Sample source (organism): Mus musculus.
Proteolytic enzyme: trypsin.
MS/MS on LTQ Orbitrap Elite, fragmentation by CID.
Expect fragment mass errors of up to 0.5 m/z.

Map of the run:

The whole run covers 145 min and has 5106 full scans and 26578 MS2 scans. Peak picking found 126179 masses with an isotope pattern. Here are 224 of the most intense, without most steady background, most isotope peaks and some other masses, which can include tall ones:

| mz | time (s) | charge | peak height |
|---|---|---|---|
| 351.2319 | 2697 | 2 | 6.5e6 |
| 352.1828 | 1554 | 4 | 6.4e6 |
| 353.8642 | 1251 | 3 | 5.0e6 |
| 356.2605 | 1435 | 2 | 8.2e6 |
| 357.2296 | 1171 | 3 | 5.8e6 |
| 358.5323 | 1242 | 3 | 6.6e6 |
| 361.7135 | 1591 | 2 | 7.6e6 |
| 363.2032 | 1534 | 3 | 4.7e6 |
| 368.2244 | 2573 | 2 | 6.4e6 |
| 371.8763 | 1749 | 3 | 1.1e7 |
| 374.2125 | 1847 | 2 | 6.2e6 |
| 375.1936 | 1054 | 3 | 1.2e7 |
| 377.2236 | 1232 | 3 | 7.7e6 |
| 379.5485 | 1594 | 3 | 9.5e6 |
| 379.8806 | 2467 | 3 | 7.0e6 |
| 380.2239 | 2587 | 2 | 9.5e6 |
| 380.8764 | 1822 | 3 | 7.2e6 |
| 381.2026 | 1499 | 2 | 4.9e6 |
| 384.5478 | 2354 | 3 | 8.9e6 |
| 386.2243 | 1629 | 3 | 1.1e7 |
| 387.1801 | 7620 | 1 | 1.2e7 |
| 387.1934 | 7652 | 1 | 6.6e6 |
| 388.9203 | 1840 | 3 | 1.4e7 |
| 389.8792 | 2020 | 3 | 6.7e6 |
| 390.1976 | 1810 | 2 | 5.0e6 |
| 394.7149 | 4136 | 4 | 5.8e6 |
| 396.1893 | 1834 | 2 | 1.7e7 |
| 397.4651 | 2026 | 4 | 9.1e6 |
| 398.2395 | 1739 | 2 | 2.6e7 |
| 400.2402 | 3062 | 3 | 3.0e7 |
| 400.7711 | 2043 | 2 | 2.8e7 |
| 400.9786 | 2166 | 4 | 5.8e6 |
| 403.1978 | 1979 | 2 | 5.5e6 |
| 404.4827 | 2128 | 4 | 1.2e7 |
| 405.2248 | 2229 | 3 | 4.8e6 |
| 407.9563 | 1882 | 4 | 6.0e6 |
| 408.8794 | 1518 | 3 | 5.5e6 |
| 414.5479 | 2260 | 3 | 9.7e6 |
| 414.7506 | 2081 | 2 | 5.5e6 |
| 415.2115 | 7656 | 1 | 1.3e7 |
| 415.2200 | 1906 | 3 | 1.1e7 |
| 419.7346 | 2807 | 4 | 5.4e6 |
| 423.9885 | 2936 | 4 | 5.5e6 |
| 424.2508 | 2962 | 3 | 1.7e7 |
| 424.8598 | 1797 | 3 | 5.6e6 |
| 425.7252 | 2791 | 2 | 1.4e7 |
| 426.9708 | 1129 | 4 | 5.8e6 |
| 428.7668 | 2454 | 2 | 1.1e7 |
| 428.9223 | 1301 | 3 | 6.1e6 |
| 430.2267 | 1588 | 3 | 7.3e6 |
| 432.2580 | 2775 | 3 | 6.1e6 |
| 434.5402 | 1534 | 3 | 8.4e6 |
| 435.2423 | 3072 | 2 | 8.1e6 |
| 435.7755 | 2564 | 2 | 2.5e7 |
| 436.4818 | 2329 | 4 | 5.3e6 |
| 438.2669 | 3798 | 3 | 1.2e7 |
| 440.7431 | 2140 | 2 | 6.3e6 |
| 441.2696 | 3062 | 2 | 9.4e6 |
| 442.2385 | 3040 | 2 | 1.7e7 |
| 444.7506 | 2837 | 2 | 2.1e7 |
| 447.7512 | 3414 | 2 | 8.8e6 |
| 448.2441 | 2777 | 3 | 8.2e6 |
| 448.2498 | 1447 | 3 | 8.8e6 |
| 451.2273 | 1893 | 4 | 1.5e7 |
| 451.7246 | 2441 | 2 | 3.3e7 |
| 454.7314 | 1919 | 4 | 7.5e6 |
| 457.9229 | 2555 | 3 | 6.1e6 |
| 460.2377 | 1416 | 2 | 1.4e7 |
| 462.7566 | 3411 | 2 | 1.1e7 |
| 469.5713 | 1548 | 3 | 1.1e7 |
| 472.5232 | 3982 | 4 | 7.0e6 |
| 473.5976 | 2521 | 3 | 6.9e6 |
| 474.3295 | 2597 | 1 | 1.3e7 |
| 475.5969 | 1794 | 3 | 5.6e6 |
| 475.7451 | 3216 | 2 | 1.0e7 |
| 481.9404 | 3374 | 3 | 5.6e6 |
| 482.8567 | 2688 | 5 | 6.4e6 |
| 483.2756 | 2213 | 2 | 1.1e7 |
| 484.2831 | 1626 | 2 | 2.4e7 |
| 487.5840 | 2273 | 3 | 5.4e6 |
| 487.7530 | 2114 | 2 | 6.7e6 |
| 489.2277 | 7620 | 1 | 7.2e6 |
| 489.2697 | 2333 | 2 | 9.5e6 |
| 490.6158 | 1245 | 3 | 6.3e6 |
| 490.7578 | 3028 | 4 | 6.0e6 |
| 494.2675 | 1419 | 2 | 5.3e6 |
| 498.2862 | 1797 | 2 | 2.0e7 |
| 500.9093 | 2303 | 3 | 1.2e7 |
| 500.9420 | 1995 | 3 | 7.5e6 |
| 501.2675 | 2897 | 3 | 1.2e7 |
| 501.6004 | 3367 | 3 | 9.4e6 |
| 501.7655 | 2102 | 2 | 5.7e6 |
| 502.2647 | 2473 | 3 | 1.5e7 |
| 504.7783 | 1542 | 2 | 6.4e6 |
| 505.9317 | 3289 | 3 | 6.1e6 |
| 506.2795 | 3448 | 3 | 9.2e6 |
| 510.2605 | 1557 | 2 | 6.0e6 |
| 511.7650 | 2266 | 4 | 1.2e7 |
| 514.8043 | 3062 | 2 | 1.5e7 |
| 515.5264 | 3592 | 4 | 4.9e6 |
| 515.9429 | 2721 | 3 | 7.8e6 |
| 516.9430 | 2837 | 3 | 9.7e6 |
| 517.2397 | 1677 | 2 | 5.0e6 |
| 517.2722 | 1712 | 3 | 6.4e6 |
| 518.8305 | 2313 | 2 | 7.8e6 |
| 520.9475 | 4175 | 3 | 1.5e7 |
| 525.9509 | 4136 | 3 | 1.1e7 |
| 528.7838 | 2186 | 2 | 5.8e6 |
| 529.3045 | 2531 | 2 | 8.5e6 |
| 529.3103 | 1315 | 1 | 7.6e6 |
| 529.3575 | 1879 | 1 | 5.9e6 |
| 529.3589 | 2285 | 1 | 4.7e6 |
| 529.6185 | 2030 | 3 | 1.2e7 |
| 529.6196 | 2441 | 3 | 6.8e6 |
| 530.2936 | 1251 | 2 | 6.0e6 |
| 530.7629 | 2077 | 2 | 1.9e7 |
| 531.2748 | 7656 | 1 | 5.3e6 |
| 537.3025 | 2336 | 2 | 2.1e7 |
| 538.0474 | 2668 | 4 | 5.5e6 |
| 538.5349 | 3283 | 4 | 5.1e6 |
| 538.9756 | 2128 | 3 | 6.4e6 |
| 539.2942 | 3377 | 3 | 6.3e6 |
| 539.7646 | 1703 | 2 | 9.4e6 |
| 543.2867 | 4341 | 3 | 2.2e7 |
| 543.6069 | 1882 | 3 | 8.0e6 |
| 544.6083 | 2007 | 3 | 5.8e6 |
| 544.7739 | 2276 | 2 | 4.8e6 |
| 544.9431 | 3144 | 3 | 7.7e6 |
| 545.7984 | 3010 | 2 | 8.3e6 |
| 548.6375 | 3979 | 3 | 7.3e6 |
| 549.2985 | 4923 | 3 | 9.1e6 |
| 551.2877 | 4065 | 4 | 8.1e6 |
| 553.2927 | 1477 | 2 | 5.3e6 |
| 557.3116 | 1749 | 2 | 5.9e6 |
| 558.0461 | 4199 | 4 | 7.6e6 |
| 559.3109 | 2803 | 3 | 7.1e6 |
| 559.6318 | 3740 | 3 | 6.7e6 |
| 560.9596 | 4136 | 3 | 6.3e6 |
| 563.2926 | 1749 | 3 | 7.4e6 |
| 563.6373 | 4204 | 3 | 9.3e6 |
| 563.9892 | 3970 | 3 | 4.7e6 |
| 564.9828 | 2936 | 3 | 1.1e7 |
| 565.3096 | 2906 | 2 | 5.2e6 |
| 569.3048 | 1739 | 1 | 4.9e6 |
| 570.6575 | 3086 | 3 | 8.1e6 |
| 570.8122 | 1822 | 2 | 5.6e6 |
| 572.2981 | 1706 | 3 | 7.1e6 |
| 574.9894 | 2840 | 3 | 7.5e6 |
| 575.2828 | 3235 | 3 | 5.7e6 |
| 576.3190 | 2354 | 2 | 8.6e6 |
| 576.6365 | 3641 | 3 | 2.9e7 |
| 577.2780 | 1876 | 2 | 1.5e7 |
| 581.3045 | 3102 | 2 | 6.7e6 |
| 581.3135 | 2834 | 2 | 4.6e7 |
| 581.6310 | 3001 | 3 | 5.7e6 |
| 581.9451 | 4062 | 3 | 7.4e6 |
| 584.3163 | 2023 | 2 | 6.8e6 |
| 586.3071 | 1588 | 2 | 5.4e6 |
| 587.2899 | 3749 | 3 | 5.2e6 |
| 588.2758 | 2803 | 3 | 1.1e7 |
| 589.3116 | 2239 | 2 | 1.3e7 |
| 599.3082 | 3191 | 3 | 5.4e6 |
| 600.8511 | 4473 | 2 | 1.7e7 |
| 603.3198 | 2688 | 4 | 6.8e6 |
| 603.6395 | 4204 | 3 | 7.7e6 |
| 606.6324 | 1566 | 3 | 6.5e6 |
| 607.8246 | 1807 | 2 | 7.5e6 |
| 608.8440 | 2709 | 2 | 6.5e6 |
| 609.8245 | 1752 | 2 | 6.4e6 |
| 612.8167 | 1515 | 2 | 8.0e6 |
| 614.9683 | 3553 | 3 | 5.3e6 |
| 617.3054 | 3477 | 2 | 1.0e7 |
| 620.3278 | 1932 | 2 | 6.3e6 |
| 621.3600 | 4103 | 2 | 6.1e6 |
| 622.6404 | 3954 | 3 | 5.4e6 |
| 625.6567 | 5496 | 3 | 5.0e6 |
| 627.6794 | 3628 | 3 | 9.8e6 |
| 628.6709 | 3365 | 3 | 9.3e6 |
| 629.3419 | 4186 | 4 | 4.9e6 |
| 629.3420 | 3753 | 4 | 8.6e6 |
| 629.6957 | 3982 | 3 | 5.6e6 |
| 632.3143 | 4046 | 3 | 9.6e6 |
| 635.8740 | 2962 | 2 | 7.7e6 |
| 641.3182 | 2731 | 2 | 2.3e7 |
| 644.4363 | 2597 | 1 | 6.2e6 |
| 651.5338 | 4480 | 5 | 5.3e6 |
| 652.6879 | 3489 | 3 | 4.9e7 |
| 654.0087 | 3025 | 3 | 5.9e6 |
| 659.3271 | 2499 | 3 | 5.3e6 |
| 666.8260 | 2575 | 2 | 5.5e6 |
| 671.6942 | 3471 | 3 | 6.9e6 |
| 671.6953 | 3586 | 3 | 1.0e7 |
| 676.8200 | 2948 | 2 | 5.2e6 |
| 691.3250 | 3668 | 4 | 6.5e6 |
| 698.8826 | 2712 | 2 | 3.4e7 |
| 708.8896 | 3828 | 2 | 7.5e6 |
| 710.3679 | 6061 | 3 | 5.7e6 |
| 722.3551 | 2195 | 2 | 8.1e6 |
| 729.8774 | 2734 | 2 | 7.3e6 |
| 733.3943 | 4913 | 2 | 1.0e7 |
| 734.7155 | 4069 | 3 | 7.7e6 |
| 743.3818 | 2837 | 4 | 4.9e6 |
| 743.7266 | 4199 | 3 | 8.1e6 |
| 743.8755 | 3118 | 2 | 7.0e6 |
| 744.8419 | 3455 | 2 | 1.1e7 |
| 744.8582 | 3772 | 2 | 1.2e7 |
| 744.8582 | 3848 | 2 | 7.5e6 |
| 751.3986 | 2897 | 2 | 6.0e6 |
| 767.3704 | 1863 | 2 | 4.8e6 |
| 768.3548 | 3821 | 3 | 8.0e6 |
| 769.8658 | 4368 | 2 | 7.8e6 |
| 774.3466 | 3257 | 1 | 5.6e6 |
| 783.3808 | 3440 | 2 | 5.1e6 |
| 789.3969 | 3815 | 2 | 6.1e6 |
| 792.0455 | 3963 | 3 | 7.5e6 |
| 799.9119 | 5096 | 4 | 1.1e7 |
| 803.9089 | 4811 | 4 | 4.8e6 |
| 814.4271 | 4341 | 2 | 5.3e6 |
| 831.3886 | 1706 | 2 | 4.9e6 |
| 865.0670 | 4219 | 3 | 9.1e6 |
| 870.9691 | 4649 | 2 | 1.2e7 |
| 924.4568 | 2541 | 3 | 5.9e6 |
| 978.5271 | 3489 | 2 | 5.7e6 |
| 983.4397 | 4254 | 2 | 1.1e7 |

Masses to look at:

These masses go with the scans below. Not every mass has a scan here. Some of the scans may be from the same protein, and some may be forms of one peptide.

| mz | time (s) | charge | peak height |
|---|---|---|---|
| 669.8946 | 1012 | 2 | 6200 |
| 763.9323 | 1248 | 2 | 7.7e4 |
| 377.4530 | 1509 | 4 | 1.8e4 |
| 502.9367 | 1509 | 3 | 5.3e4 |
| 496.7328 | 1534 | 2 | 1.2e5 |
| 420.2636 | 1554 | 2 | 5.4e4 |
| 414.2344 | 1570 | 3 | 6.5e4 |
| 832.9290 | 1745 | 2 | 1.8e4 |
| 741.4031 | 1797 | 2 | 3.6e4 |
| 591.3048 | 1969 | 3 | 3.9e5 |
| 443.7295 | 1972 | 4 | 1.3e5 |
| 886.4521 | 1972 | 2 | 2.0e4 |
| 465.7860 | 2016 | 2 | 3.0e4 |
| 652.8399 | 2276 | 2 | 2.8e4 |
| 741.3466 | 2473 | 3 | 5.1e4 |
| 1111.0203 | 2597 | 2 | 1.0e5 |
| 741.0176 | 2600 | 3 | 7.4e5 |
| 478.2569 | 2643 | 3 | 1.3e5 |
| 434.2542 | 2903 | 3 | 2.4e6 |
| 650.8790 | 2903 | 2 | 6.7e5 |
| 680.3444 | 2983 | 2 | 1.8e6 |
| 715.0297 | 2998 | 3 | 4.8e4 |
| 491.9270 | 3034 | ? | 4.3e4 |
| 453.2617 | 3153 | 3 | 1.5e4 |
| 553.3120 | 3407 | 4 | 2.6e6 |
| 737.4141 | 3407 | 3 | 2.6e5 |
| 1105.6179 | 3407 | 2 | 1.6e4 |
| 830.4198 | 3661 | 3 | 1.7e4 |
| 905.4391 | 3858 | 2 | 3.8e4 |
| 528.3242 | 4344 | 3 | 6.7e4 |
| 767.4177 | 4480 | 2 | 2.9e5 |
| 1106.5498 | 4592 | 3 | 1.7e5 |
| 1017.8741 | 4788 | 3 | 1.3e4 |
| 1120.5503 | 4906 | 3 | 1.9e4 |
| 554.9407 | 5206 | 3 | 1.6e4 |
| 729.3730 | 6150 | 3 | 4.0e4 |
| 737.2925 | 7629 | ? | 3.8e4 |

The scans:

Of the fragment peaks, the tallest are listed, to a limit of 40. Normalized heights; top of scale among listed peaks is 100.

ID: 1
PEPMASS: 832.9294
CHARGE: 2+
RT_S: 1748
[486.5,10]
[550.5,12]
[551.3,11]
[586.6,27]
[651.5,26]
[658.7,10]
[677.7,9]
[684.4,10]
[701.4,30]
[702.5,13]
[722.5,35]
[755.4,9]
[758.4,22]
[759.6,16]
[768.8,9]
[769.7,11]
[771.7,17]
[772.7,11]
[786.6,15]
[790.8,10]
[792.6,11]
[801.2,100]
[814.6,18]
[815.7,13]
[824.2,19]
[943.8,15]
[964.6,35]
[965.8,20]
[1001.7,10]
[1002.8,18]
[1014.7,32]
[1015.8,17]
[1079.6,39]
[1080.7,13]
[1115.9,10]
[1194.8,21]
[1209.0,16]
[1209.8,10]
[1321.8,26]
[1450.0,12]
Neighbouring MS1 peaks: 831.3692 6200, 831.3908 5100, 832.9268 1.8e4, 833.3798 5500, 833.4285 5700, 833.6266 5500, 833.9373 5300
Sequence: SKQLEDELATM[Oxidation]QKK (0.98)
Protein: Tropomyosin alpha-3 chain (Tpm3, P21107)
Marked peaks: y4 550.5, y5 651.5, b6-NH3 684.4, b6 701.4, b6 M+1 702.5, y6 722.5, precursor-H2O^2+ 824.2, y8 964.6, b9 1014.7, b9 M+1 1015.8, y9 1079.6, y9 M+1 1080.7, y11 1321.8

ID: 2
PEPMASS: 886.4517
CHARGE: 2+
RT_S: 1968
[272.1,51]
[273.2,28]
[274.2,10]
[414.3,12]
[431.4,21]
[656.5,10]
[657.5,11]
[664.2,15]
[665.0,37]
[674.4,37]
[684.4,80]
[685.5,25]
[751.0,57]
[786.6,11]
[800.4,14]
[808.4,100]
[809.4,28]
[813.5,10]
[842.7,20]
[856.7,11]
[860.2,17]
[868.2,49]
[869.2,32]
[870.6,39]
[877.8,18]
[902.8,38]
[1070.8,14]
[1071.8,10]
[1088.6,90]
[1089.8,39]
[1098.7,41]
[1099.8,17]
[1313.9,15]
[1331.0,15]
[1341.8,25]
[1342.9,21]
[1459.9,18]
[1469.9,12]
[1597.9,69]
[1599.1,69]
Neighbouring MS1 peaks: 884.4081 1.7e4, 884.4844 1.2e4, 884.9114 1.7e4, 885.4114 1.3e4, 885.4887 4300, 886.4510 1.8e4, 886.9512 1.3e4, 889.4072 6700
Sequence: [Carbamidomethyl]-VRELEGEVENEQKR (0.85); else anything else (0.15)
Protein: Myosin-1 (Myh1, Q5SX40) (or a close relative)
Marked peaks: a3 or y3-NH3 414.3, y3 431.4, a5 or y5-H2O 656.5, y5 674.4, b5 684.4, b5 M+1 685.5, y6-NH3 786.6, y13^2+ 808.4, b7 870.6, precursor-H2O^2+ 877.8, y7 902.8, a9 or y9-H2O 1070.8, y9 1088.6, b9 1098.7, b9 M+1 1099.8, y11-NH3 or a11 1313.9, y11 1331.0, b11 1341.8, b11 M+1 1342.9, y12 1459.9, b12 1469.9, b13 1597.9, b13 M+1 1599.1

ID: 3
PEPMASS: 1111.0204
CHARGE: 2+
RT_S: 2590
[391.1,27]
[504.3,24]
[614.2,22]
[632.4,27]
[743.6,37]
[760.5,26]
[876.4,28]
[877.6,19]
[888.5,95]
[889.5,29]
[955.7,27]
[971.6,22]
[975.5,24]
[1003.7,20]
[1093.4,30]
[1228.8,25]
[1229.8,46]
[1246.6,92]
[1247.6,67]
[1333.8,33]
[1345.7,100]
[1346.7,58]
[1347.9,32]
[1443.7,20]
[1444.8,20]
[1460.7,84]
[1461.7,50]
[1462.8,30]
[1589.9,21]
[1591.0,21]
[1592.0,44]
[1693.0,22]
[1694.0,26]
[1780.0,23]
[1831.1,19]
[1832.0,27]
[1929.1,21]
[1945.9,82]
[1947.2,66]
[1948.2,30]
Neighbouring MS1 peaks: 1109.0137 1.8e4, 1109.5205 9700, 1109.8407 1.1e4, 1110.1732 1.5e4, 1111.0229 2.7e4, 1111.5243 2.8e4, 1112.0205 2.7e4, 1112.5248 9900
Sequence: LAQESTMDVENDKQQLDEK (0.99)
Protein: Myosin-1 (Myh1, Q5SX40)
Marked peaks: y3 391.1, y4 504.3, y5 632.4, y6 760.5, b8 876.4, y7 888.5, y7 M+1 889.5, b9 975.5, y8 1003.7, y10 1246.6, y10 M+1 1247.6, b12 1333.8, y11 1345.7, y11 M+1 1346.7, b13-H2O or y12-NH3 1443.7, b13-NH3 1444.8, y12 1460.7, b14 1589.9, b14 M+1 1591.0, y13 1592.0, y14 1693.0, y14 M+1 1694.0, y15 1780.0, b17 1945.9

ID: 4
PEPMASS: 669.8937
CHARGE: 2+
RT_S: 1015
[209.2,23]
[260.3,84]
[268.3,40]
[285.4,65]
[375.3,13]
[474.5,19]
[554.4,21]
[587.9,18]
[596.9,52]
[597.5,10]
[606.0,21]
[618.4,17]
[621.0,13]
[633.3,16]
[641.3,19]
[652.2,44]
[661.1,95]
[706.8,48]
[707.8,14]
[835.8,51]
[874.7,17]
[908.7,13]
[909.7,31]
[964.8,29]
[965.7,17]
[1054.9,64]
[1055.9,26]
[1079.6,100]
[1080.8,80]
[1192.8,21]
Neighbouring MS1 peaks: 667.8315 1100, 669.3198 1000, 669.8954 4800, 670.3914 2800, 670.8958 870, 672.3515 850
Sequence: KRPPVKEEDLK (0.99)
Protein: Musculoskeletal embryonic nuclear protein 1 (Mustn1, Q99JI1)
Marked peaks: y2 260.3, b2-NH3 268.3, b2 285.4, y3 375.3, y10^2+ 606.0, y5 633.3, precursor-H2O^2+ 661.1, b6 706.8, b6 M+1 707.8, b7 835.8, b8 964.8, b8 M+1 965.7, y9 1054.9, y9 M+1 1055.9, b9 1079.6, b9 M+1 1080.8, b10 1192.8

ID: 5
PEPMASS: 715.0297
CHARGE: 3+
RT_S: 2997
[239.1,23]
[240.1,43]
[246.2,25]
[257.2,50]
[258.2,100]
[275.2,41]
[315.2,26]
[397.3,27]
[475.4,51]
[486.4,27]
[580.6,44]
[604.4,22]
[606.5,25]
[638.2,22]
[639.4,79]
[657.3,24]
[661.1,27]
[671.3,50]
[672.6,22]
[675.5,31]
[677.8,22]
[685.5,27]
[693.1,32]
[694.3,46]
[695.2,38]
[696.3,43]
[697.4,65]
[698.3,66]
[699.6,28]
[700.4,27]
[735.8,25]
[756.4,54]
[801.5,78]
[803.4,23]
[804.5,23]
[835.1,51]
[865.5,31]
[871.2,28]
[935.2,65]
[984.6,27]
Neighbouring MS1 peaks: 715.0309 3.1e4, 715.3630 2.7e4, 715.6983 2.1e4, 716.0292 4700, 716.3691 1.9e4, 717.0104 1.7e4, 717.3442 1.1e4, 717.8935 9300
Sequence: [Carbamidomethyl]-LDKENVLDRAEQAEAEQK (0.60); else LDK[Carbamidomethyl]ENVLDRAEQAEAEQK (0.10); else anything else (0.30)
Protein: Tropomyosin alpha-3 chain (Tpm3, P21107), if the peptide is right
Marked peaks (best match): y2-H2O 257.2, a2 258.2, y2 275.2, b3-NH3 397.3, y4 475.4, y10^2+ 580.6, y5 604.4, b10^2+ 606.5, y11^2+ 638.2, b5 657.3, b11^2+ 671.3, y6 675.5, y12-H2O^2+ 685.5, y12^2+ 694.3, b6 756.4, y7 803.4, b14^2+ 835.1, y15^2+ 865.5, b16^2+ 935.2, b8 984.6

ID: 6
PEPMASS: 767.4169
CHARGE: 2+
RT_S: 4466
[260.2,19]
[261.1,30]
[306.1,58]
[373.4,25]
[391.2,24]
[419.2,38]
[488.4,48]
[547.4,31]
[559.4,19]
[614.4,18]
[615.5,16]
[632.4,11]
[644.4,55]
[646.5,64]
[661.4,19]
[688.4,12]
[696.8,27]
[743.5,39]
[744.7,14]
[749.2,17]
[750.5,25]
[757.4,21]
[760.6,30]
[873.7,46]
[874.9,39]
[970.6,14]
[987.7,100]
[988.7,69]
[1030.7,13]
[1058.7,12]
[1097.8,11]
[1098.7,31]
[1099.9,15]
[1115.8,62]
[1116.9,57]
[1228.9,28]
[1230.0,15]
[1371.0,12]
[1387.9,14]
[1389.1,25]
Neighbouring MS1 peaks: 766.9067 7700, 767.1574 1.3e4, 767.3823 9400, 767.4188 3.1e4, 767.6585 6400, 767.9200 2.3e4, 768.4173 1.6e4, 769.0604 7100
Sequence: AAYLQNLNSADLLK (0.99)
Protein: Myosin-1 (Myh1, Q5SX40)
Marked peaks: y2 260.2, b3 306.1, y3 373.4, a4 391.2, b4 419.2, y4 488.4, b5 547.4, y5 559.4, b6-NH3 644.4, y6 646.5, b6 661.4, y12^2+ 696.8, b7-NH3 757.4, y7 760.6, y8 873.7, y9-NH3 970.6, y9 987.7, y9 M+1 988.7, y10-H2O 1097.8, y10 1115.8, y11 1228.9, y11 M+1 1230.0, b13 1387.9

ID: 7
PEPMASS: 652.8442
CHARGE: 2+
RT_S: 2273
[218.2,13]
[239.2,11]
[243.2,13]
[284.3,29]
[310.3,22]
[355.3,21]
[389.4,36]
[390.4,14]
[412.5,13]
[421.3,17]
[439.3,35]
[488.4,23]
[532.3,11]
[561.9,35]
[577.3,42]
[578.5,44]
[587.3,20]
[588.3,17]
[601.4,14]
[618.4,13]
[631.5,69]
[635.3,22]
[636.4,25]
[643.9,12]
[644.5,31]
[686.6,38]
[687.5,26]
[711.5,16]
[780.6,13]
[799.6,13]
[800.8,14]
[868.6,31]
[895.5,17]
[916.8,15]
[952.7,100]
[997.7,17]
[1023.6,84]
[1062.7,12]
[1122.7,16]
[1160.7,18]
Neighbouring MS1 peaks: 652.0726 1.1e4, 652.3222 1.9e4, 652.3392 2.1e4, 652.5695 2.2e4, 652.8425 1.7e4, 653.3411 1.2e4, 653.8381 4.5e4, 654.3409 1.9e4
Sequence: TSDN[Deamidated]SIVVVAGNK (0.40); else TSDNSIVVVAGNK isolated at M+1 (0.15); else anything else (0.45)
Protein: Myosin-binding protein C, fast-type (Mybpc2, Q5XKE0), if the peptide is right
Marked peaks (best match): y2-H2O 243.2, y4 389.4, y5 488.4, y6 587.3, b6-H2O 601.4, precursor-H2O^2+ 643.9, y7 686.6, y8 799.6, b9 916.8

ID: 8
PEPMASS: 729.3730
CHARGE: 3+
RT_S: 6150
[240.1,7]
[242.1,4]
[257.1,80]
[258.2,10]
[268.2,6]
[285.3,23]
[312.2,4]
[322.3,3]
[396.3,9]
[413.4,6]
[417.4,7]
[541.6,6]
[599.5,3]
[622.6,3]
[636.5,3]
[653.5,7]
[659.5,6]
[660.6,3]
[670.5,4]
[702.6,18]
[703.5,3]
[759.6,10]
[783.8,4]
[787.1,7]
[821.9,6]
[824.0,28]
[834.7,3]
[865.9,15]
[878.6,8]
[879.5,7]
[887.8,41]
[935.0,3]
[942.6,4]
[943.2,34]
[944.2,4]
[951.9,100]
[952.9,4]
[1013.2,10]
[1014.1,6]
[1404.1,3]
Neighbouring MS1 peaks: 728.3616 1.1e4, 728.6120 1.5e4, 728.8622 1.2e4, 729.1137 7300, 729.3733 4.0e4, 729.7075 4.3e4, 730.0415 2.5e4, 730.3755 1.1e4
Sequence: RKPETSFWEKNLEEQHK (0.90)
Protein: Cardiomyopathy-associated protein 5 (Cmya5, Q70KF4)
Marked peaks: a2 257.1, b2-NH3 268.2, b2 285.3, y4 541.6, b10-H2O^2+ 636.5, y5-NH3 653.5, y5 670.5, b11^2+ 702.6, b14^2+ 887.8, y15-H2O^2+ 942.6, b15-H2O^2+ or y15-NH3^2+ 943.2, y15^2+ 951.9

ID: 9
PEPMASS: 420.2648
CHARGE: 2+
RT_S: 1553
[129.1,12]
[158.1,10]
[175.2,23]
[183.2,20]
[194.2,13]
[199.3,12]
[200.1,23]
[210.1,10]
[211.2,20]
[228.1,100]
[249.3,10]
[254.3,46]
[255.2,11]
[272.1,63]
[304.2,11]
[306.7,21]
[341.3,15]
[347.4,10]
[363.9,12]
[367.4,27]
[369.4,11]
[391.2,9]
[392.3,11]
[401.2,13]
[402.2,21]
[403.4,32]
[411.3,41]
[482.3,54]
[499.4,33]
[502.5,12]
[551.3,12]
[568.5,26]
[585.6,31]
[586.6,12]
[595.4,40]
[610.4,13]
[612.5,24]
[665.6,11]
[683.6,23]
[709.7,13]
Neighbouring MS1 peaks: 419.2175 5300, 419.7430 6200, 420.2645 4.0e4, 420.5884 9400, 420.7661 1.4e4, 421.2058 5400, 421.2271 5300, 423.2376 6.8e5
Sequence: LNLARPR (0.99)
Protein: Cartilage intermediate layer protein 2 (Cilp2, D3Z7H8)
Marked peaks: y1-NH3 158.1, y1 175.2, a2 200.1, b2-NH3 211.2, b2 228.1, y2-H2O 254.3, y2 272.1, b3 341.3, y6^2+ 363.9, precursor-H2O^2+ 411.3, y4-NH3 482.3, y4 499.4, b5 568.5, y5-NH3 595.4, y5 612.5, b6 665.6

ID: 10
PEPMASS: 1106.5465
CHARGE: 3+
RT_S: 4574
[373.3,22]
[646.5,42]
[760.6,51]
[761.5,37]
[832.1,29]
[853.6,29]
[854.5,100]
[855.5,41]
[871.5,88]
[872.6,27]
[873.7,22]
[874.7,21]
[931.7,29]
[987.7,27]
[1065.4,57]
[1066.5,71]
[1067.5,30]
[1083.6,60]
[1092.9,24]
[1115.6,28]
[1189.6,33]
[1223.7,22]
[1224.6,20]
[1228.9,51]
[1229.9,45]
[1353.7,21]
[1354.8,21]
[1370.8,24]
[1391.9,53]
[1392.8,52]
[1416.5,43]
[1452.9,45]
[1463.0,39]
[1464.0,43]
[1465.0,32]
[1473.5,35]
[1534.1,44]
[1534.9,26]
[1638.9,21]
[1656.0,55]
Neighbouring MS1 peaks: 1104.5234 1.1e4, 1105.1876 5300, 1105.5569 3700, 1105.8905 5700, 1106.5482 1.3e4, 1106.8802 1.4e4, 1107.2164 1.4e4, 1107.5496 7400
Sequence: QREEQAEPDGTEVADKAAYLQNLNSADLLK isolated at M+1 (0.40); else QR[Deamidated]EEQAEPDGTEVADKAAYLQNLNSADLLK (0.10); else QREEQAEPDGTEVADKAAYLQ[Deamidated]NLNSADLLK (0.10); else QREEQ[Deamidated]AEPDGTEVADKAAYLQNLNSADLLK (0.05); else anything else (0.35)
Protein: Myosin-1 (Myh1, Q5SX40), if the peptide is right
Marked peaks (best match): y3 373.3, y6 646.5, y7 760.6, b7-NH3 854.5, b7-NH3 M+1 855.5, b7 871.5, b7 M+1 872.6, y8 873.7, y9 987.7, b9 1083.6, b20-H2O^2+ 1092.9, y10 1115.6, y23^2+ or b11-H2O 1223.7, y11 1228.9, y11 M+1 1229.9, b12-NH3 1353.7, b12-NH3 M+1 1354.8, b12 1370.8, y12 1391.9, y12 M+1 1392.8, y13 1463.0, b27-H2O^2+ 1464.0, y14 1534.1, y14 M+1 1534.9, b15 1656.0

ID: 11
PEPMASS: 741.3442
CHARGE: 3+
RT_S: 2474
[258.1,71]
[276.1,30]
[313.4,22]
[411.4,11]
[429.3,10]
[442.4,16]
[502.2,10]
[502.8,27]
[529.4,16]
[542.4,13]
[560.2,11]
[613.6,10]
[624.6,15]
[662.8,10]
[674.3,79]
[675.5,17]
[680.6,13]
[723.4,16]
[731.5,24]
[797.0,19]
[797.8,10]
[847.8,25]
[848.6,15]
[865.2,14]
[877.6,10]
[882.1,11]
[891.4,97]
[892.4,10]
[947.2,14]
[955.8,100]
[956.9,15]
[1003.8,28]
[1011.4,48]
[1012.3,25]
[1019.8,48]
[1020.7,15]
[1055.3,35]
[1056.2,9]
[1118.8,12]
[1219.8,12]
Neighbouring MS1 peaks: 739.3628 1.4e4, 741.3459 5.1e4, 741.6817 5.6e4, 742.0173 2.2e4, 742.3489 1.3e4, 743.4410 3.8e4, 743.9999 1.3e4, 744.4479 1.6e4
Sequence: LAQESTMDVEN[Deamidated]DKQQLDEK (0.75); else LAQESTMDVENDKQ[Deamidated]QLDEK (0.10); else LAQESTMDVENDKQQ[Deamidated]LDEK (0.10)
Protein: Myosin-1 (Myh1, Q5SX40)
Marked peaks (best match): y2 276.1, b3 313.4, b4 442.4, b5 529.4, y9^2+ 560.2, y10^2+ 624.6, y11^2+ 674.3, y12^2+ 731.5, y13^2+ 797.0, y14^2+ 847.8, a8 848.6, y15-H2O^2+ 882.1, y15^2+ 891.4, y16^2+ 955.8, y8 1003.8, y17^2+ 1019.8, y18^2+ 1055.3, y9 1118.8, b11 1219.8

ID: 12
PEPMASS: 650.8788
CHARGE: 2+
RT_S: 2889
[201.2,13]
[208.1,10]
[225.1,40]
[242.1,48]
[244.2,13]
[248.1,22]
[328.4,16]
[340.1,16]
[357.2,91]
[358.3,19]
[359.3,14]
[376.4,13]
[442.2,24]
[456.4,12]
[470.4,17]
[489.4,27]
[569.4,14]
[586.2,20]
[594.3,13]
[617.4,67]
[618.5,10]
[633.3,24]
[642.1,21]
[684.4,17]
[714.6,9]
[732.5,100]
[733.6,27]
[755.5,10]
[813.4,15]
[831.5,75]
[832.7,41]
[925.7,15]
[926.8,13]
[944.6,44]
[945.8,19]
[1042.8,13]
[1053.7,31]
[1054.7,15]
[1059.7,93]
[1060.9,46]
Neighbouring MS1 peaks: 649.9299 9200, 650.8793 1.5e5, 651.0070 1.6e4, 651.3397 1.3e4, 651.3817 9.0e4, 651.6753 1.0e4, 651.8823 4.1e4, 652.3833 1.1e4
Sequence: LQDLVDKLQTK (0.99)
Protein: Myosin-4 (Myh4, Q5SX39)
Marked peaks: b2-NH3 225.1, b2 242.1, y2 248.1, b3-NH3 340.1, b3 357.2, b3 M+1 358.3, a4 442.2, y4 489.4, b5 569.4, y10^2+ 594.3, y5 617.4, y5 M+1 618.5, precursor-H2O^2+ 642.1, b6 684.4, y6 732.5, y6 M+1 733.6, y7-H2O 813.4, y7 831.5, y7 M+1 832.7, y8 944.6, b9 1053.7, b9 M+1 1054.7, y9 1059.7

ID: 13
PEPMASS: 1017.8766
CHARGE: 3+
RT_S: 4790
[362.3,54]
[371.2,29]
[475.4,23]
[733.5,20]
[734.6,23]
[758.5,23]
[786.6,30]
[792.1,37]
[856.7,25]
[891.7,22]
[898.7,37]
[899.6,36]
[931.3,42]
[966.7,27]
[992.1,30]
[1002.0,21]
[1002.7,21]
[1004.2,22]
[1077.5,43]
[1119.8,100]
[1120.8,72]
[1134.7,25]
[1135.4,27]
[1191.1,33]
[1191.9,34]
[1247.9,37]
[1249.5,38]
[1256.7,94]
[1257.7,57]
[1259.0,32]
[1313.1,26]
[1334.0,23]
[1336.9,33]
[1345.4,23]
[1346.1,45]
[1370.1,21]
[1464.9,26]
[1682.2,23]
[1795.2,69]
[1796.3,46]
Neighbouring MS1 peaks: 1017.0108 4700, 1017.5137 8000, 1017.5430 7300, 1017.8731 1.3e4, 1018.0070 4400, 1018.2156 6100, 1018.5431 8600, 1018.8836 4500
Sequence: VAEQELLDASERVQLLHTQNTSLINTK isolated at M+1 (0.80); else anything else (0.20)
Protein: Myosin-4 (Myh4, Q5SX39), if the peptide is right
Marked peaks: y3 362.3, y4 475.4, y7-H2O 758.5, b17^2+ 966.7, y19^2+ 1077.5, y10 1119.8, y10 M+1 1120.8, y20^2+ 1134.7, y21^2+ 1191.1, y22^2+ 1247.9, y11 1256.7, y11 M+1 1257.7, b24^2+ 1345.4, y12 1370.1, y13-H2O 1464.9, b15 1682.2, b16 1795.2, b16 M+1 1796.3

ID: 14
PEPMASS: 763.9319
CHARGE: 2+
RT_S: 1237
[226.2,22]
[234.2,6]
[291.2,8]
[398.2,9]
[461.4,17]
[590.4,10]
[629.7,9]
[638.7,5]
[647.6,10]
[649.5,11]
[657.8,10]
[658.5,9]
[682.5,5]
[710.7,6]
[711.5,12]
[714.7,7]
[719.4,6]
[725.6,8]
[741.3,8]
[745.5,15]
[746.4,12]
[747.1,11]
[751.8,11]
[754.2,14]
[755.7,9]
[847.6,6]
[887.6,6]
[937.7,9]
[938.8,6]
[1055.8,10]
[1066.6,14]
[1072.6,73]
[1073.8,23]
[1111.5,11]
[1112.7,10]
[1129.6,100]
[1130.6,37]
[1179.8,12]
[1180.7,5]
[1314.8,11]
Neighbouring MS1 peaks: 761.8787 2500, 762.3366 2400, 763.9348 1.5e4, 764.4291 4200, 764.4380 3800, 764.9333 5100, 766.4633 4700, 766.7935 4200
Sequence: VLGKPK[Carbamidomethyl]QEELNSK (0.70); else anything else (0.30)
Protein: Myosin light chain 3 (Myl3, P09542), if the peptide is right
Marked peaks: y2 234.2, y4 461.4, y5 590.4, y10^2+ 629.7, b11^2+ 647.6, y12^2+ 714.7, y6 719.4, y7 847.6, b8 937.7, b8 M+1 938.8, b9 1066.6, y9 1129.6, y9 M+1 1130.6, b10 1179.8, b10 M+1 1180.7, y11 1314.8

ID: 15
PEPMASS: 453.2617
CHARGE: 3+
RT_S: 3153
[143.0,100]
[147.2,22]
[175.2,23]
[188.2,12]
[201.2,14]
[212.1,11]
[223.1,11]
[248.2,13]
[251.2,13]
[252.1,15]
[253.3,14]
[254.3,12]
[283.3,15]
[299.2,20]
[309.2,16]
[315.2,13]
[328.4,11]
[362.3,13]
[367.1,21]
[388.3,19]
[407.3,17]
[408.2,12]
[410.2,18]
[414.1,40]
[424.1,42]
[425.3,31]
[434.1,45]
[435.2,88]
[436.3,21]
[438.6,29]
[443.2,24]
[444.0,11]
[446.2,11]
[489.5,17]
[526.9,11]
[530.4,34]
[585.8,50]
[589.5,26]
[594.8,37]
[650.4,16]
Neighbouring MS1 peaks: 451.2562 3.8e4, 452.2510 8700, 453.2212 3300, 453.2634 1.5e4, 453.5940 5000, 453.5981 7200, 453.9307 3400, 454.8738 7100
Against scan 12, the neutral mass is about 57.02 Da heavier. The peaks in common include that scan's y2, y4 and y10^2+. Moved by the same mass: scan 12's b2 to 299.2, b3 to 414.1.
Sequence: [Carbamidomethyl]-LQDLVDKLQTK (0.85); else anything else (0.15)
Protein: Myosin-4 (Myh4, Q5SX39)
Marked peaks: a1 143.0, y1 147.2, y2 248.2, b2 299.2, y5^2+ 309.2, y6^2+ 367.1, b3 414.1, b7^2+ 435.2, y4 489.5, y9^2+ 530.4, y10^2+ 594.8

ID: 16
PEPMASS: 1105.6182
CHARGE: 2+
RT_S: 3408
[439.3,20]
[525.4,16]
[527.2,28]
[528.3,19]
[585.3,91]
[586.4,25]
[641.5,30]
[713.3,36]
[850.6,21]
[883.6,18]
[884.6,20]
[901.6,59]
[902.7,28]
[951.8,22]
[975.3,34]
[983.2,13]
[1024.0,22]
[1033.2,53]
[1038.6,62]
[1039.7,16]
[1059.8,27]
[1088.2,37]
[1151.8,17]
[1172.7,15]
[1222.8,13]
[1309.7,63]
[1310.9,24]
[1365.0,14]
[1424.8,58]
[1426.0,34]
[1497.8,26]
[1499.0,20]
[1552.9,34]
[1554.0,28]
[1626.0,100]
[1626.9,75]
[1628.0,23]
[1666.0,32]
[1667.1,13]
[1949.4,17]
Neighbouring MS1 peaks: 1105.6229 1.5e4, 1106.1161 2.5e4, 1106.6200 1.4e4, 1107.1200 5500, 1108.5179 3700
Sequence: FNPSVLKDSALSTHKPIEVK (0.99)
Protein: Isoform 2 of LIM domain-binding protein 3 (Ldb3, Q9JKS4-2) (or a close relative)
Marked peaks: b5-H2O 527.2, y5 585.3, y5 M+1 586.4, y6 713.3, y7 850.6, b8-H2O 883.6, b8-NH3 884.6, b8 901.6, b8 M+1 902.7, y8 951.8, y18^2+ 975.3, b18^2+ 983.2, y9 1038.6, y9 M+1 1039.7, b10 1059.8, y10 1151.8, b11 1172.7, y11 1222.8, y12 1309.7, y12 M+1 1310.9, y13 1424.8, b14 1497.8, b14 M+1 1499.0, y14 1552.9, y14 M+1 1554.0, b15 1626.0, b15 M+1 1626.9, y15 1666.0, y15 M+1 1667.1, y18 1949.4

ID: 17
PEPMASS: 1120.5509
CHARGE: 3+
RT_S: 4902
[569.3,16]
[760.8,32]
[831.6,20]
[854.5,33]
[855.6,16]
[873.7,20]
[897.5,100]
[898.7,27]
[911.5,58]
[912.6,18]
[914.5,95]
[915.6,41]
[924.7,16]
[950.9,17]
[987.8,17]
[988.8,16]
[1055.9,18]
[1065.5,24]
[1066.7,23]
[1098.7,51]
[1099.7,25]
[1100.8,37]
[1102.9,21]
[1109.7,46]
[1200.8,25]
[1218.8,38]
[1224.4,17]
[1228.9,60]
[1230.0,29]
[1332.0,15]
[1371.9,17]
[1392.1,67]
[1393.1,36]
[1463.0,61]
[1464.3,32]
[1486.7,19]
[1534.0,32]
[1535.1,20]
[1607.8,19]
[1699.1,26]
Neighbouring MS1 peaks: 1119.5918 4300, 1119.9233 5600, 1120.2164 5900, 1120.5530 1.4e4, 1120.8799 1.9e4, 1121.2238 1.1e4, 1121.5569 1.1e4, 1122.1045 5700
Sequence: [Carbamyl]-QREEQAEPDGTEVADKAAYLQNLNSADLLK (0.25); else QREEQAEPDGTEVADK[Carbamyl]AAYLQNLNSADLLK (0.10); else anything else (0.65)
Protein: Myosin-1 (Myh1, Q5SX40), if the peptide is right
Marked peaks (best match): b4-NH3 569.3, y7 760.8, y15^2+ 831.6, y8 873.7, b7-NH3 897.5, b7-NH3 M+1 898.7, y17^2+ 924.7, y9 987.8, b19^2+ 1066.7, y10-NH3 or a9 1098.7, y11 1228.9, y11 M+1 1230.0, y12 1392.1, y12 M+1 1393.1, y13 1463.0, y14 1534.0, y14 M+1 1535.1, b15 1699.1

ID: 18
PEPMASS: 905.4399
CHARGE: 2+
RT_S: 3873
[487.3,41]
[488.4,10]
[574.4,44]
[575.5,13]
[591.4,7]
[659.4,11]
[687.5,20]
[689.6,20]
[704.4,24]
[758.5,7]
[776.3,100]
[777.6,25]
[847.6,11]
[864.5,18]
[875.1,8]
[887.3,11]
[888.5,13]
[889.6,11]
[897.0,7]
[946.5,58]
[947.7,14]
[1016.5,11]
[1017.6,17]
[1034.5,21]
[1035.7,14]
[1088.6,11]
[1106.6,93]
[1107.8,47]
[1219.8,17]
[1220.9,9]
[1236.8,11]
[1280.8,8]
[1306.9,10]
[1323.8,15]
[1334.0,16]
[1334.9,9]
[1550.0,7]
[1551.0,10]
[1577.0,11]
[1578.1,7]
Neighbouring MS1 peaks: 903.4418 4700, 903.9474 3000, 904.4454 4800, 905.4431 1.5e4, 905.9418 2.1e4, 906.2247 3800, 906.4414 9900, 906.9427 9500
Sequence: IFSENIC[Carbamidomethyl]GLSDSPGVSK (0.99)
Protein: Myosin-binding protein C, fast-type (Mybpc2, Q5XKE0)
Marked peaks: y5 487.3, y5 M+1 488.4, y6 574.4, y6 M+1 575.5, b5 591.4, b6-NH3 687.5, y7 689.6, b6 704.4, y8-H2O 758.5, y8 776.3, b7-NH3 847.6, b7 864.5, y10 946.5, y10 M+1 947.7, b9-H2O 1016.5, b9-NH3 1017.6, b9 1034.5, y11-H2O 1088.6, y11 1106.6, y12 1219.8, y12 M+1 1220.9, b11 1236.8, b12 1323.8, y13 1334.0, y13 M+1 1334.9, y15 1550.0, b15 1577.0, b15 M+1 1578.1

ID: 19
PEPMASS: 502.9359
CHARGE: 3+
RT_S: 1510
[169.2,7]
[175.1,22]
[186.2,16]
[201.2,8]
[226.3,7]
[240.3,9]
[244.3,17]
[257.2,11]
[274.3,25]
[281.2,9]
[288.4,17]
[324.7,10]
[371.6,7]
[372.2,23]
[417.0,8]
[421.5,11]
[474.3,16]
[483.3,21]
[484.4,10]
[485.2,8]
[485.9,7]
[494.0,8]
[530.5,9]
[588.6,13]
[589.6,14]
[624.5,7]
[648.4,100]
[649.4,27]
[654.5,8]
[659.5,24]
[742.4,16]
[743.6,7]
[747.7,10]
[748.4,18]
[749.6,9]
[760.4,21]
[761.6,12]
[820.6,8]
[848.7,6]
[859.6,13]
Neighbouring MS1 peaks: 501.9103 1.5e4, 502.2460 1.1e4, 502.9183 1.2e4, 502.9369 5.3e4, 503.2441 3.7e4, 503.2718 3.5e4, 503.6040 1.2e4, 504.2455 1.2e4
Sequence: NRTGTETVFEKPK (0.99)
Protein: Musculoskeletal embryonic nuclear protein 1 (Mustn1, Q99JI1)
Marked peaks: y2-H2O 226.3, y2 244.3, b3 or y3 372.2, b8-H2O^2+ 421.5, b5 530.5, y5 648.4, y5 M+1 649.4, b6 659.5, b7-H2O 742.4, b7-H2O M+1 743.6, y6 747.7, b7 760.4, b7 M+1 761.6, y7 848.7, b8 859.6

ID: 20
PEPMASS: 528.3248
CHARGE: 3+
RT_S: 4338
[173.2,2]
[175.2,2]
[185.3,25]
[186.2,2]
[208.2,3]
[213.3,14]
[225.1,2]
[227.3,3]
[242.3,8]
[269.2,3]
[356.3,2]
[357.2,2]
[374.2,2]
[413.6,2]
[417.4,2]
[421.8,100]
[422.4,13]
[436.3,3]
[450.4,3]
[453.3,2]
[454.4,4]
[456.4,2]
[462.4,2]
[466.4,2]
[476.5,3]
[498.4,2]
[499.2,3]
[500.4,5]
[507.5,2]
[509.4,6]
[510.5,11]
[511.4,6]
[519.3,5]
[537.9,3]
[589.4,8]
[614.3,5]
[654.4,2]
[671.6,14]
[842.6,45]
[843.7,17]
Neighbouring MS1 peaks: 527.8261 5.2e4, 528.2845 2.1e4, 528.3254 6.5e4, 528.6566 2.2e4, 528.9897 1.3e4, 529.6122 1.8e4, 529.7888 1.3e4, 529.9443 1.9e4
Sequence: LQDLVDK[Carbamidomethyl]LQVKVK (0.25); else LQDLVD[Carbamidomethyl]KLQVKVK (0.10); else anything else (0.65)
Protein: Myosin-3 (Myh3, P13541), if the peptide is right
Marked peaks (best match): b2 242.3, y7^2+ 450.4, b4-NH3 453.3, y11^2+ 671.6

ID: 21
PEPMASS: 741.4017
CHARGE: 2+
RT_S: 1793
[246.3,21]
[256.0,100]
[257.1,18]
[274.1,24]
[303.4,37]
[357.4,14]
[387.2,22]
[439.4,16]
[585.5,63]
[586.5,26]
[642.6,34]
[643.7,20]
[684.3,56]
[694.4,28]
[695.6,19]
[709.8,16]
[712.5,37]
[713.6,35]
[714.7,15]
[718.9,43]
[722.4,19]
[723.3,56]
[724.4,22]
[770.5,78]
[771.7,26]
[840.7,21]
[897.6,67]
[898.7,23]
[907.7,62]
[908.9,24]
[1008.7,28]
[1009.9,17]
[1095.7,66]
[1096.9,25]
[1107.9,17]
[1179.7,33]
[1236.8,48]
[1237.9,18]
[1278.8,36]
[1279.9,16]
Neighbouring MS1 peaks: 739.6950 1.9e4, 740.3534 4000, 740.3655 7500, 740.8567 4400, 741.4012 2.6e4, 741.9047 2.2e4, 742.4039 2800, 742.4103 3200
Sequence: DSALSTHK[Carbamidomethyl]PIEVK (0.70); else anything else (0.30)
Protein: Isoform 2 of LIM domain-binding protein 3 (Ldb3, Q9JKS4-2) (or a close relative), if the peptide is right
Marked peaks: y2 246.3, b3 274.1, y3-H2O 357.4, b4 387.2, y5 585.5, y5 M+1 586.5, y12^2+ 684.3, b7-H2O 694.4, b7 712.5, y6 770.5, y6 M+1 771.7, b8 897.6, b8 M+1 898.7, y7 907.7, y7 M+1 908.9, y8 1008.7, y8 M+1 1009.9, y9 1095.7, b11 1236.8, b11 M+1 1237.9

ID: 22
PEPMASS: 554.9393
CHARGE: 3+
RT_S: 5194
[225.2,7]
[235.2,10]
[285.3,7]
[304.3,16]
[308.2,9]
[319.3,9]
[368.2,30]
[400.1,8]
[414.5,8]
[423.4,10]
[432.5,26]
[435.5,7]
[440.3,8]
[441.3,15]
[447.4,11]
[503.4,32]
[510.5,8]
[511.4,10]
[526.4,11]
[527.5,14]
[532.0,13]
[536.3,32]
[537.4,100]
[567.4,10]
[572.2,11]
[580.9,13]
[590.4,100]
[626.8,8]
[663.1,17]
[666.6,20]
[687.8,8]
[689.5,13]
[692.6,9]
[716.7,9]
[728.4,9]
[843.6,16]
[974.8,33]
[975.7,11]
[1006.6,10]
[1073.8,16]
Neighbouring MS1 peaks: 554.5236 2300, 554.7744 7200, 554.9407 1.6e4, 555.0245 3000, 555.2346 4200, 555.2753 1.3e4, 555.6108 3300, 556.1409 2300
Sequence: [Carbamyl]-QLDEKDAMVSQLSR (0.85); else IPGNWFQMVSAQER (0.05)
Protein: Myosin-4 (Myh4, Q5SX39)
Marked peaks (best match): b2 285.3, b3 400.1, y4 503.4, b4-H2O 511.4, b9^2+ 537.4, b10^2+ 580.9, y5 590.4, y6 689.5, b12-H2O^2+ 692.6, b7 843.6, b8 974.8, b8 M+1 975.7, y9 1006.6, b9 1073.8

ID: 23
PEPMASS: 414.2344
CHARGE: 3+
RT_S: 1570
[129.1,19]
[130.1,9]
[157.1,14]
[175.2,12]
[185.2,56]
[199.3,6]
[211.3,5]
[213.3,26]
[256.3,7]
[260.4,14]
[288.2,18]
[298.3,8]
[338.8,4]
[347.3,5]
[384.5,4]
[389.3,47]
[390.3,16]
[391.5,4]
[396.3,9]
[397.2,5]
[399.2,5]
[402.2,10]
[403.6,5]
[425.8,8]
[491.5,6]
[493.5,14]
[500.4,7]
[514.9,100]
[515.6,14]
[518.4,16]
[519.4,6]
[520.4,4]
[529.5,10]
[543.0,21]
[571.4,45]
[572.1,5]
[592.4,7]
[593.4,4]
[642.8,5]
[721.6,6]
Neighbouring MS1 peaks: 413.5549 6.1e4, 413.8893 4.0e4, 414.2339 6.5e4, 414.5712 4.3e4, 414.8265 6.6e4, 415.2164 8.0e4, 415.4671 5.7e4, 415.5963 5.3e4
Sequence: VLGNPKNEELK (0.99)
Protein: Myosin light chain 6B (Myl6b, Q8CI43)
Marked peaks: a2 185.2, b2 213.3, y2 260.4, y3 389.3, y3 M+1 390.3, b9^2+ 491.5, y4-H2O 500.4, y9^2+ 514.9, y4 518.4, y4 M+1 519.4, y10^2+ 571.4

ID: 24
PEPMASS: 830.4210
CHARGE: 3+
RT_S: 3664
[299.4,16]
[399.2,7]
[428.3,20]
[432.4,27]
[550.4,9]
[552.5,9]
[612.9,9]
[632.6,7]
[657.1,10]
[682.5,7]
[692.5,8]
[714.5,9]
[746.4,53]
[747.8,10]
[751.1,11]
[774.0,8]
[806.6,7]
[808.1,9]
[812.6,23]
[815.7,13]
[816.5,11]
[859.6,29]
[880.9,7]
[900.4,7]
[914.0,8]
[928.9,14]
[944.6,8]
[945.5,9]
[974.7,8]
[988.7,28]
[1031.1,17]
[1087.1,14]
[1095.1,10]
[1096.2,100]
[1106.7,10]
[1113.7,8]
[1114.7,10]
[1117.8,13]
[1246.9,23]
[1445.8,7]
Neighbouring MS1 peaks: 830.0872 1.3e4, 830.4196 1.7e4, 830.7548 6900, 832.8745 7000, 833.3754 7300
Sequence: IK[Carboxymethyl]ELTERAEDEEEINAELTAK (0.40); else anything else (0.60)
Protein: Myosin-4 (Myh4, Q5SX39), if the peptide is right
Marked peaks: y4 432.4, y10-H2O^2+ 550.4, y6 632.6, y7 746.4, y8 or y15^2+ 859.6, y17^2+ 974.7, y9 988.7, y18^2+ 1031.1, y10 1117.8, y11 1246.9

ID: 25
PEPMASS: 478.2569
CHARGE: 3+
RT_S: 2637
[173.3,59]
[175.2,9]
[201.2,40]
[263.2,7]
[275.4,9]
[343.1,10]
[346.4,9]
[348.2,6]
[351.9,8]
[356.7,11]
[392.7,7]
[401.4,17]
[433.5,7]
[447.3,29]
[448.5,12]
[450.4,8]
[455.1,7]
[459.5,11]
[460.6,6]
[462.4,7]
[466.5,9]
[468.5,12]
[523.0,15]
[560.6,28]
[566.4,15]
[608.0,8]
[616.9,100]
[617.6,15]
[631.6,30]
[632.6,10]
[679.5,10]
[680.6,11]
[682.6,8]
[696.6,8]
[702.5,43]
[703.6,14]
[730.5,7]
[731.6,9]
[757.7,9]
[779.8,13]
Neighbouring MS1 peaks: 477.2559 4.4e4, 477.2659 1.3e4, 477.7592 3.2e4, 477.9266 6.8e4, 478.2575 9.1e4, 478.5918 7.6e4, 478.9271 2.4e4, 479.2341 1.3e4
Sequence: QMKN[Deamidated]EVAALTAAGK (0.55); else QMKNEVAALTAAGK isolated at M+1 (0.20); else Q[Deamidated]MKNEVAALTAAGK (0.20)
Protein: ATP synthase F(1) complex subunit gamma, mitochondrial (Atp5f1c, Q91VR2)
Marked peaks (best match): y3 275.4, y4 346.4, y8^2+ 351.9, y9^2+ 401.4, y5 447.3, y6 560.6, y7 631.6, y7 M+1 632.6, y8 702.5, y8 M+1 703.6, b6 731.6

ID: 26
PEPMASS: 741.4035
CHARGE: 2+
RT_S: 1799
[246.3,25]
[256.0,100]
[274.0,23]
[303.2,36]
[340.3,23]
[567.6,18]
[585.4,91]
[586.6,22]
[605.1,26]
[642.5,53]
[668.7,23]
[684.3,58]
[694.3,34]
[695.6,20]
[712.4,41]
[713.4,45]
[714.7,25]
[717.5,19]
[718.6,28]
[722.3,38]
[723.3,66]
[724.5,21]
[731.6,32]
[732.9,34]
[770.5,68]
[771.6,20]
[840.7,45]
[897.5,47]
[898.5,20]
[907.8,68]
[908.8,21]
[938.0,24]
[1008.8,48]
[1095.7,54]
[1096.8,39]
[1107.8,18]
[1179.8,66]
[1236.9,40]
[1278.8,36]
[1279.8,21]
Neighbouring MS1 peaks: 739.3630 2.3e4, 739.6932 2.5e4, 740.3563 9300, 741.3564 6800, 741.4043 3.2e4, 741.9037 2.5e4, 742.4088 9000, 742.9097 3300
Sequence: DSALSTHK[Carbamidomethyl]PIEVK (0.70); else anything else (0.30)
Protein: Isoform 2 of LIM domain-binding protein 3 (Ldb3, Q9JKS4-2) (or a close relative), if the peptide is right
Marked peaks: y2 246.3, b3 274.0, y5 585.4, y5 M+1 586.6, y10^2+ 605.1, b12^2+ 668.7, b7 712.4, y6 770.5, y6 M+1 771.6, b8 897.5, b8 M+1 898.5, y7 907.8, y7 M+1 908.8, y8 1008.8, y9 1095.7, y9 M+1 1096.8, b10 1107.8, y11 1279.8

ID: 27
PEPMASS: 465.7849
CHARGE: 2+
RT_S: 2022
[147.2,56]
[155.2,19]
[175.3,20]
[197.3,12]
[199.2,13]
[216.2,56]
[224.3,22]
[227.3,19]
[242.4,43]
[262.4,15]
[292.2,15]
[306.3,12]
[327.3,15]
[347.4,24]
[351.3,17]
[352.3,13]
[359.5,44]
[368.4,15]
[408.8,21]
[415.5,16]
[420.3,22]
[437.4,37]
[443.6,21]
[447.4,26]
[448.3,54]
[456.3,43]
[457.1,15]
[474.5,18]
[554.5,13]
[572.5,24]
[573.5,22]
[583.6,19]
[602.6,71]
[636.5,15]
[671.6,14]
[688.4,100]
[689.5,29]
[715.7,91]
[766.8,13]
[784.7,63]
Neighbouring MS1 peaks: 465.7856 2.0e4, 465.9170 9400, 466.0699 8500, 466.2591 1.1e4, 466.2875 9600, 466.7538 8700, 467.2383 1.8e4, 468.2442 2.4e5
Sequence: TNLKDVIK (0.99)
Protein: Leiomodin-3 (Lmod3, E9QA62)
Marked peaks: y1 147.2, b2-NH3 199.2, b2 216.2, y2-H2O 242.4, y3 359.5, y7^2+ 415.5, y4 474.5, b5-H2O 554.5, b5 572.5, y5 602.6, b6 671.6, y6 715.7, b7 784.7

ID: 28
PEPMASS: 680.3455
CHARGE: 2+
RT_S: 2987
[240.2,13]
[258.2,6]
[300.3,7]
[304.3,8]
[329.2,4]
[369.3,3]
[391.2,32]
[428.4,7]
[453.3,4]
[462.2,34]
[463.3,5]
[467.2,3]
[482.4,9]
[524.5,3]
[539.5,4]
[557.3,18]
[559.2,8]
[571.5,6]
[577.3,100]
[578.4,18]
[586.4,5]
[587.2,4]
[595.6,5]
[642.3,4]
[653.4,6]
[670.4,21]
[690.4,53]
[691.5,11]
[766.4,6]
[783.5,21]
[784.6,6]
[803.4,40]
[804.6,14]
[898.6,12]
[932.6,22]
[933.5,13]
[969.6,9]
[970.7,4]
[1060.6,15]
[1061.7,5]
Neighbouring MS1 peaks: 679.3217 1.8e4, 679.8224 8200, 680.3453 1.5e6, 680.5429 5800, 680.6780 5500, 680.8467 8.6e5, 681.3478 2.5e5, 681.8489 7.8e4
Sequence: VAEQELLDASER (0.99)
Protein: Myosin-4 (Myh4, Q5SX39)
Marked peaks: b3 300.3, y2 304.3, y3 391.2, b4 428.4, y4 462.2, y4 M+1 463.3, b5 557.3, y5-H2O 559.2, y5 577.3, y5 M+1 578.4, y10-H2O^2+ 586.4, b6-NH3 653.4, b6 670.4, y6 690.4, y6 M+1 691.5, b7-NH3 766.4, b7 783.5, b7 M+1 784.6, y7 803.4, y7 M+1 804.6, b8 898.6, y8 932.6, y8 M+1 933.5, b9 969.6, b9 M+1 970.7, y9 1060.6, y9 M+1 1061.7

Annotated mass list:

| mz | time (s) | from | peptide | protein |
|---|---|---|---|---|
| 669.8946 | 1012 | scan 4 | KRPPVKEEDLK | Mustn1 |
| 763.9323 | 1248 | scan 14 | VLGKPK[Carbamidomethyl]QEELNSK (uncertain) | Myl3, if the peptide is right |
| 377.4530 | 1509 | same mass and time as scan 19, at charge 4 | NRTGTETVFEKPK | Mustn1 |
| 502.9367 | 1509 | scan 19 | NRTGTETVFEKPK | Mustn1 |
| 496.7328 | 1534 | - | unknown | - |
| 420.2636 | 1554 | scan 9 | LNLARPR | Cilp2 |
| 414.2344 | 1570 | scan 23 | VLGNPKNEELK | Myl6b |
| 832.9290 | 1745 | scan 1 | SKQLEDELATM[Oxidation]QKK | Tpm3 |
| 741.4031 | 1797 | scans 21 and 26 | DSALSTHK[Carbamidomethyl]PIEVK (uncertain) | Ldb3 (or a close relative), if the peptide is right |
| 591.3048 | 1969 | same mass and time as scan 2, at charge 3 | [Carbamidomethyl]-VRELEGEVENEQKR | Myh1 (or a close relative) |
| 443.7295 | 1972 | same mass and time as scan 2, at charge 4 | [Carbamidomethyl]-VRELEGEVENEQKR | Myh1 (or a close relative) |
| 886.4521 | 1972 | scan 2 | [Carbamidomethyl]-VRELEGEVENEQKR | Myh1 (or a close relative) |
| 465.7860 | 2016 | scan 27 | TNLKDVIK | Lmod3 |
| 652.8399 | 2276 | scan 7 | TSDN[Deamidated]SIVVVAGNK (only a guess) | Mybpc2, if the peptide is right |
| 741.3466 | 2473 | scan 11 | LAQESTMDVEN[Deamidated]DKQQLDEK (site uncertain) | Myh1 |
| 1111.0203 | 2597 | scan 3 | LAQESTMDVENDKQQLDEK | Myh1 |
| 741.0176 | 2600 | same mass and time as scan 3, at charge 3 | LAQESTMDVENDKQQLDEK | Myh1 |
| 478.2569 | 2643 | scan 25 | QMKN[Deamidated]EVAALTAAGK (modification uncertain) | Atp5f1c |
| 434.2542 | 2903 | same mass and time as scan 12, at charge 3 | LQDLVDKLQTK | Myh4 |
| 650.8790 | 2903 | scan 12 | LQDLVDKLQTK | Myh4 |
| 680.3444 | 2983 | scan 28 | VAEQELLDASER | Myh4 |
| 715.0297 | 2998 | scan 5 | [Carbamidomethyl]-LDKENVLDRAEQAEAEQK (uncertain) | Tpm3, if the peptide is right |
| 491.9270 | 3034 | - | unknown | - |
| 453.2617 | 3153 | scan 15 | [Carbamidomethyl]-LQDLVDKLQTK | Myh4 |
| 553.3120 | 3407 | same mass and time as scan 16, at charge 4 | FNPSVLKDSALSTHKPIEVK | Ldb3 (or a close relative) |
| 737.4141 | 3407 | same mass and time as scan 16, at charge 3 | FNPSVLKDSALSTHKPIEVK | Ldb3 (or a close relative) |
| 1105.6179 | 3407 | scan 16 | FNPSVLKDSALSTHKPIEVK | Ldb3 (or a close relative) |
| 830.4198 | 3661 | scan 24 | IK[Carboxymethyl]ELTERAEDEEEINAELTAK (only a guess) | Myh4, if the peptide is right |
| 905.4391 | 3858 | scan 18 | IFSENIC[Carbamidomethyl]GLSDSPGVSK | Mybpc2 |
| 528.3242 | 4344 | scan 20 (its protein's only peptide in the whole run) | LQDLVDK[Carbamidomethyl]LQVKVK (only a guess) | Myh3, if the peptide is right (rests on one peptide) |
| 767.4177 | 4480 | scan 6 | AAYLQNLNSADLLK | Myh1 |
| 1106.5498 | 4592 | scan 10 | QREEQAEPDGTEVADKAAYLQNLNSADLLK isolated at M+1 (only a guess) | Myh1, if the peptide is right |
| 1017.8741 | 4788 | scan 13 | VAEQELLDASERVQLLHTQNTSLINTK isolated at M+1 (uncertain) | Myh4, if the peptide is right |
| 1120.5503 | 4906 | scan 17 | [Carbamyl]-QREEQAEPDGTEVADKAAYLQNLNSADLLK (only a guess) | Myh1, if the peptide is right |
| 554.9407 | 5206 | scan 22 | [Carbamyl]-QLDEKDAMVSQLSR | Myh4 |
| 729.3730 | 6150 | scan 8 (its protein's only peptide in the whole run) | RKPETSFWEKNLEEQHK | Cmya5 (rests on one peptide) |
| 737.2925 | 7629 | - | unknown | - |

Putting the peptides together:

- Scans 2, 3, 6 and 11: 3 peptides of Myosin-1 (Myh1, Q5SX40). These scans cover residues 387-400, 1068-1086 and 1826-1839 of its 1942 residues. 1 of the peptides could also come from a close relative. Scans 10 and 17 may belong here too.
- Scans 4 and 19: 2 peptides of Musculoskeletal embryonic nuclear protein 1 (Mustn1, Q99JI1). These scans cover residues 14-24 and 61-73 of its 82 residues.
- Scans 12, 15, 22 and 28: 3 peptides of Myosin-4 (Myh4, Q5SX39). These scans cover residues 1294-1307, 1705-1716 and 1868-1878 of its 1939 residues. Scans 13 and 24 may belong here too.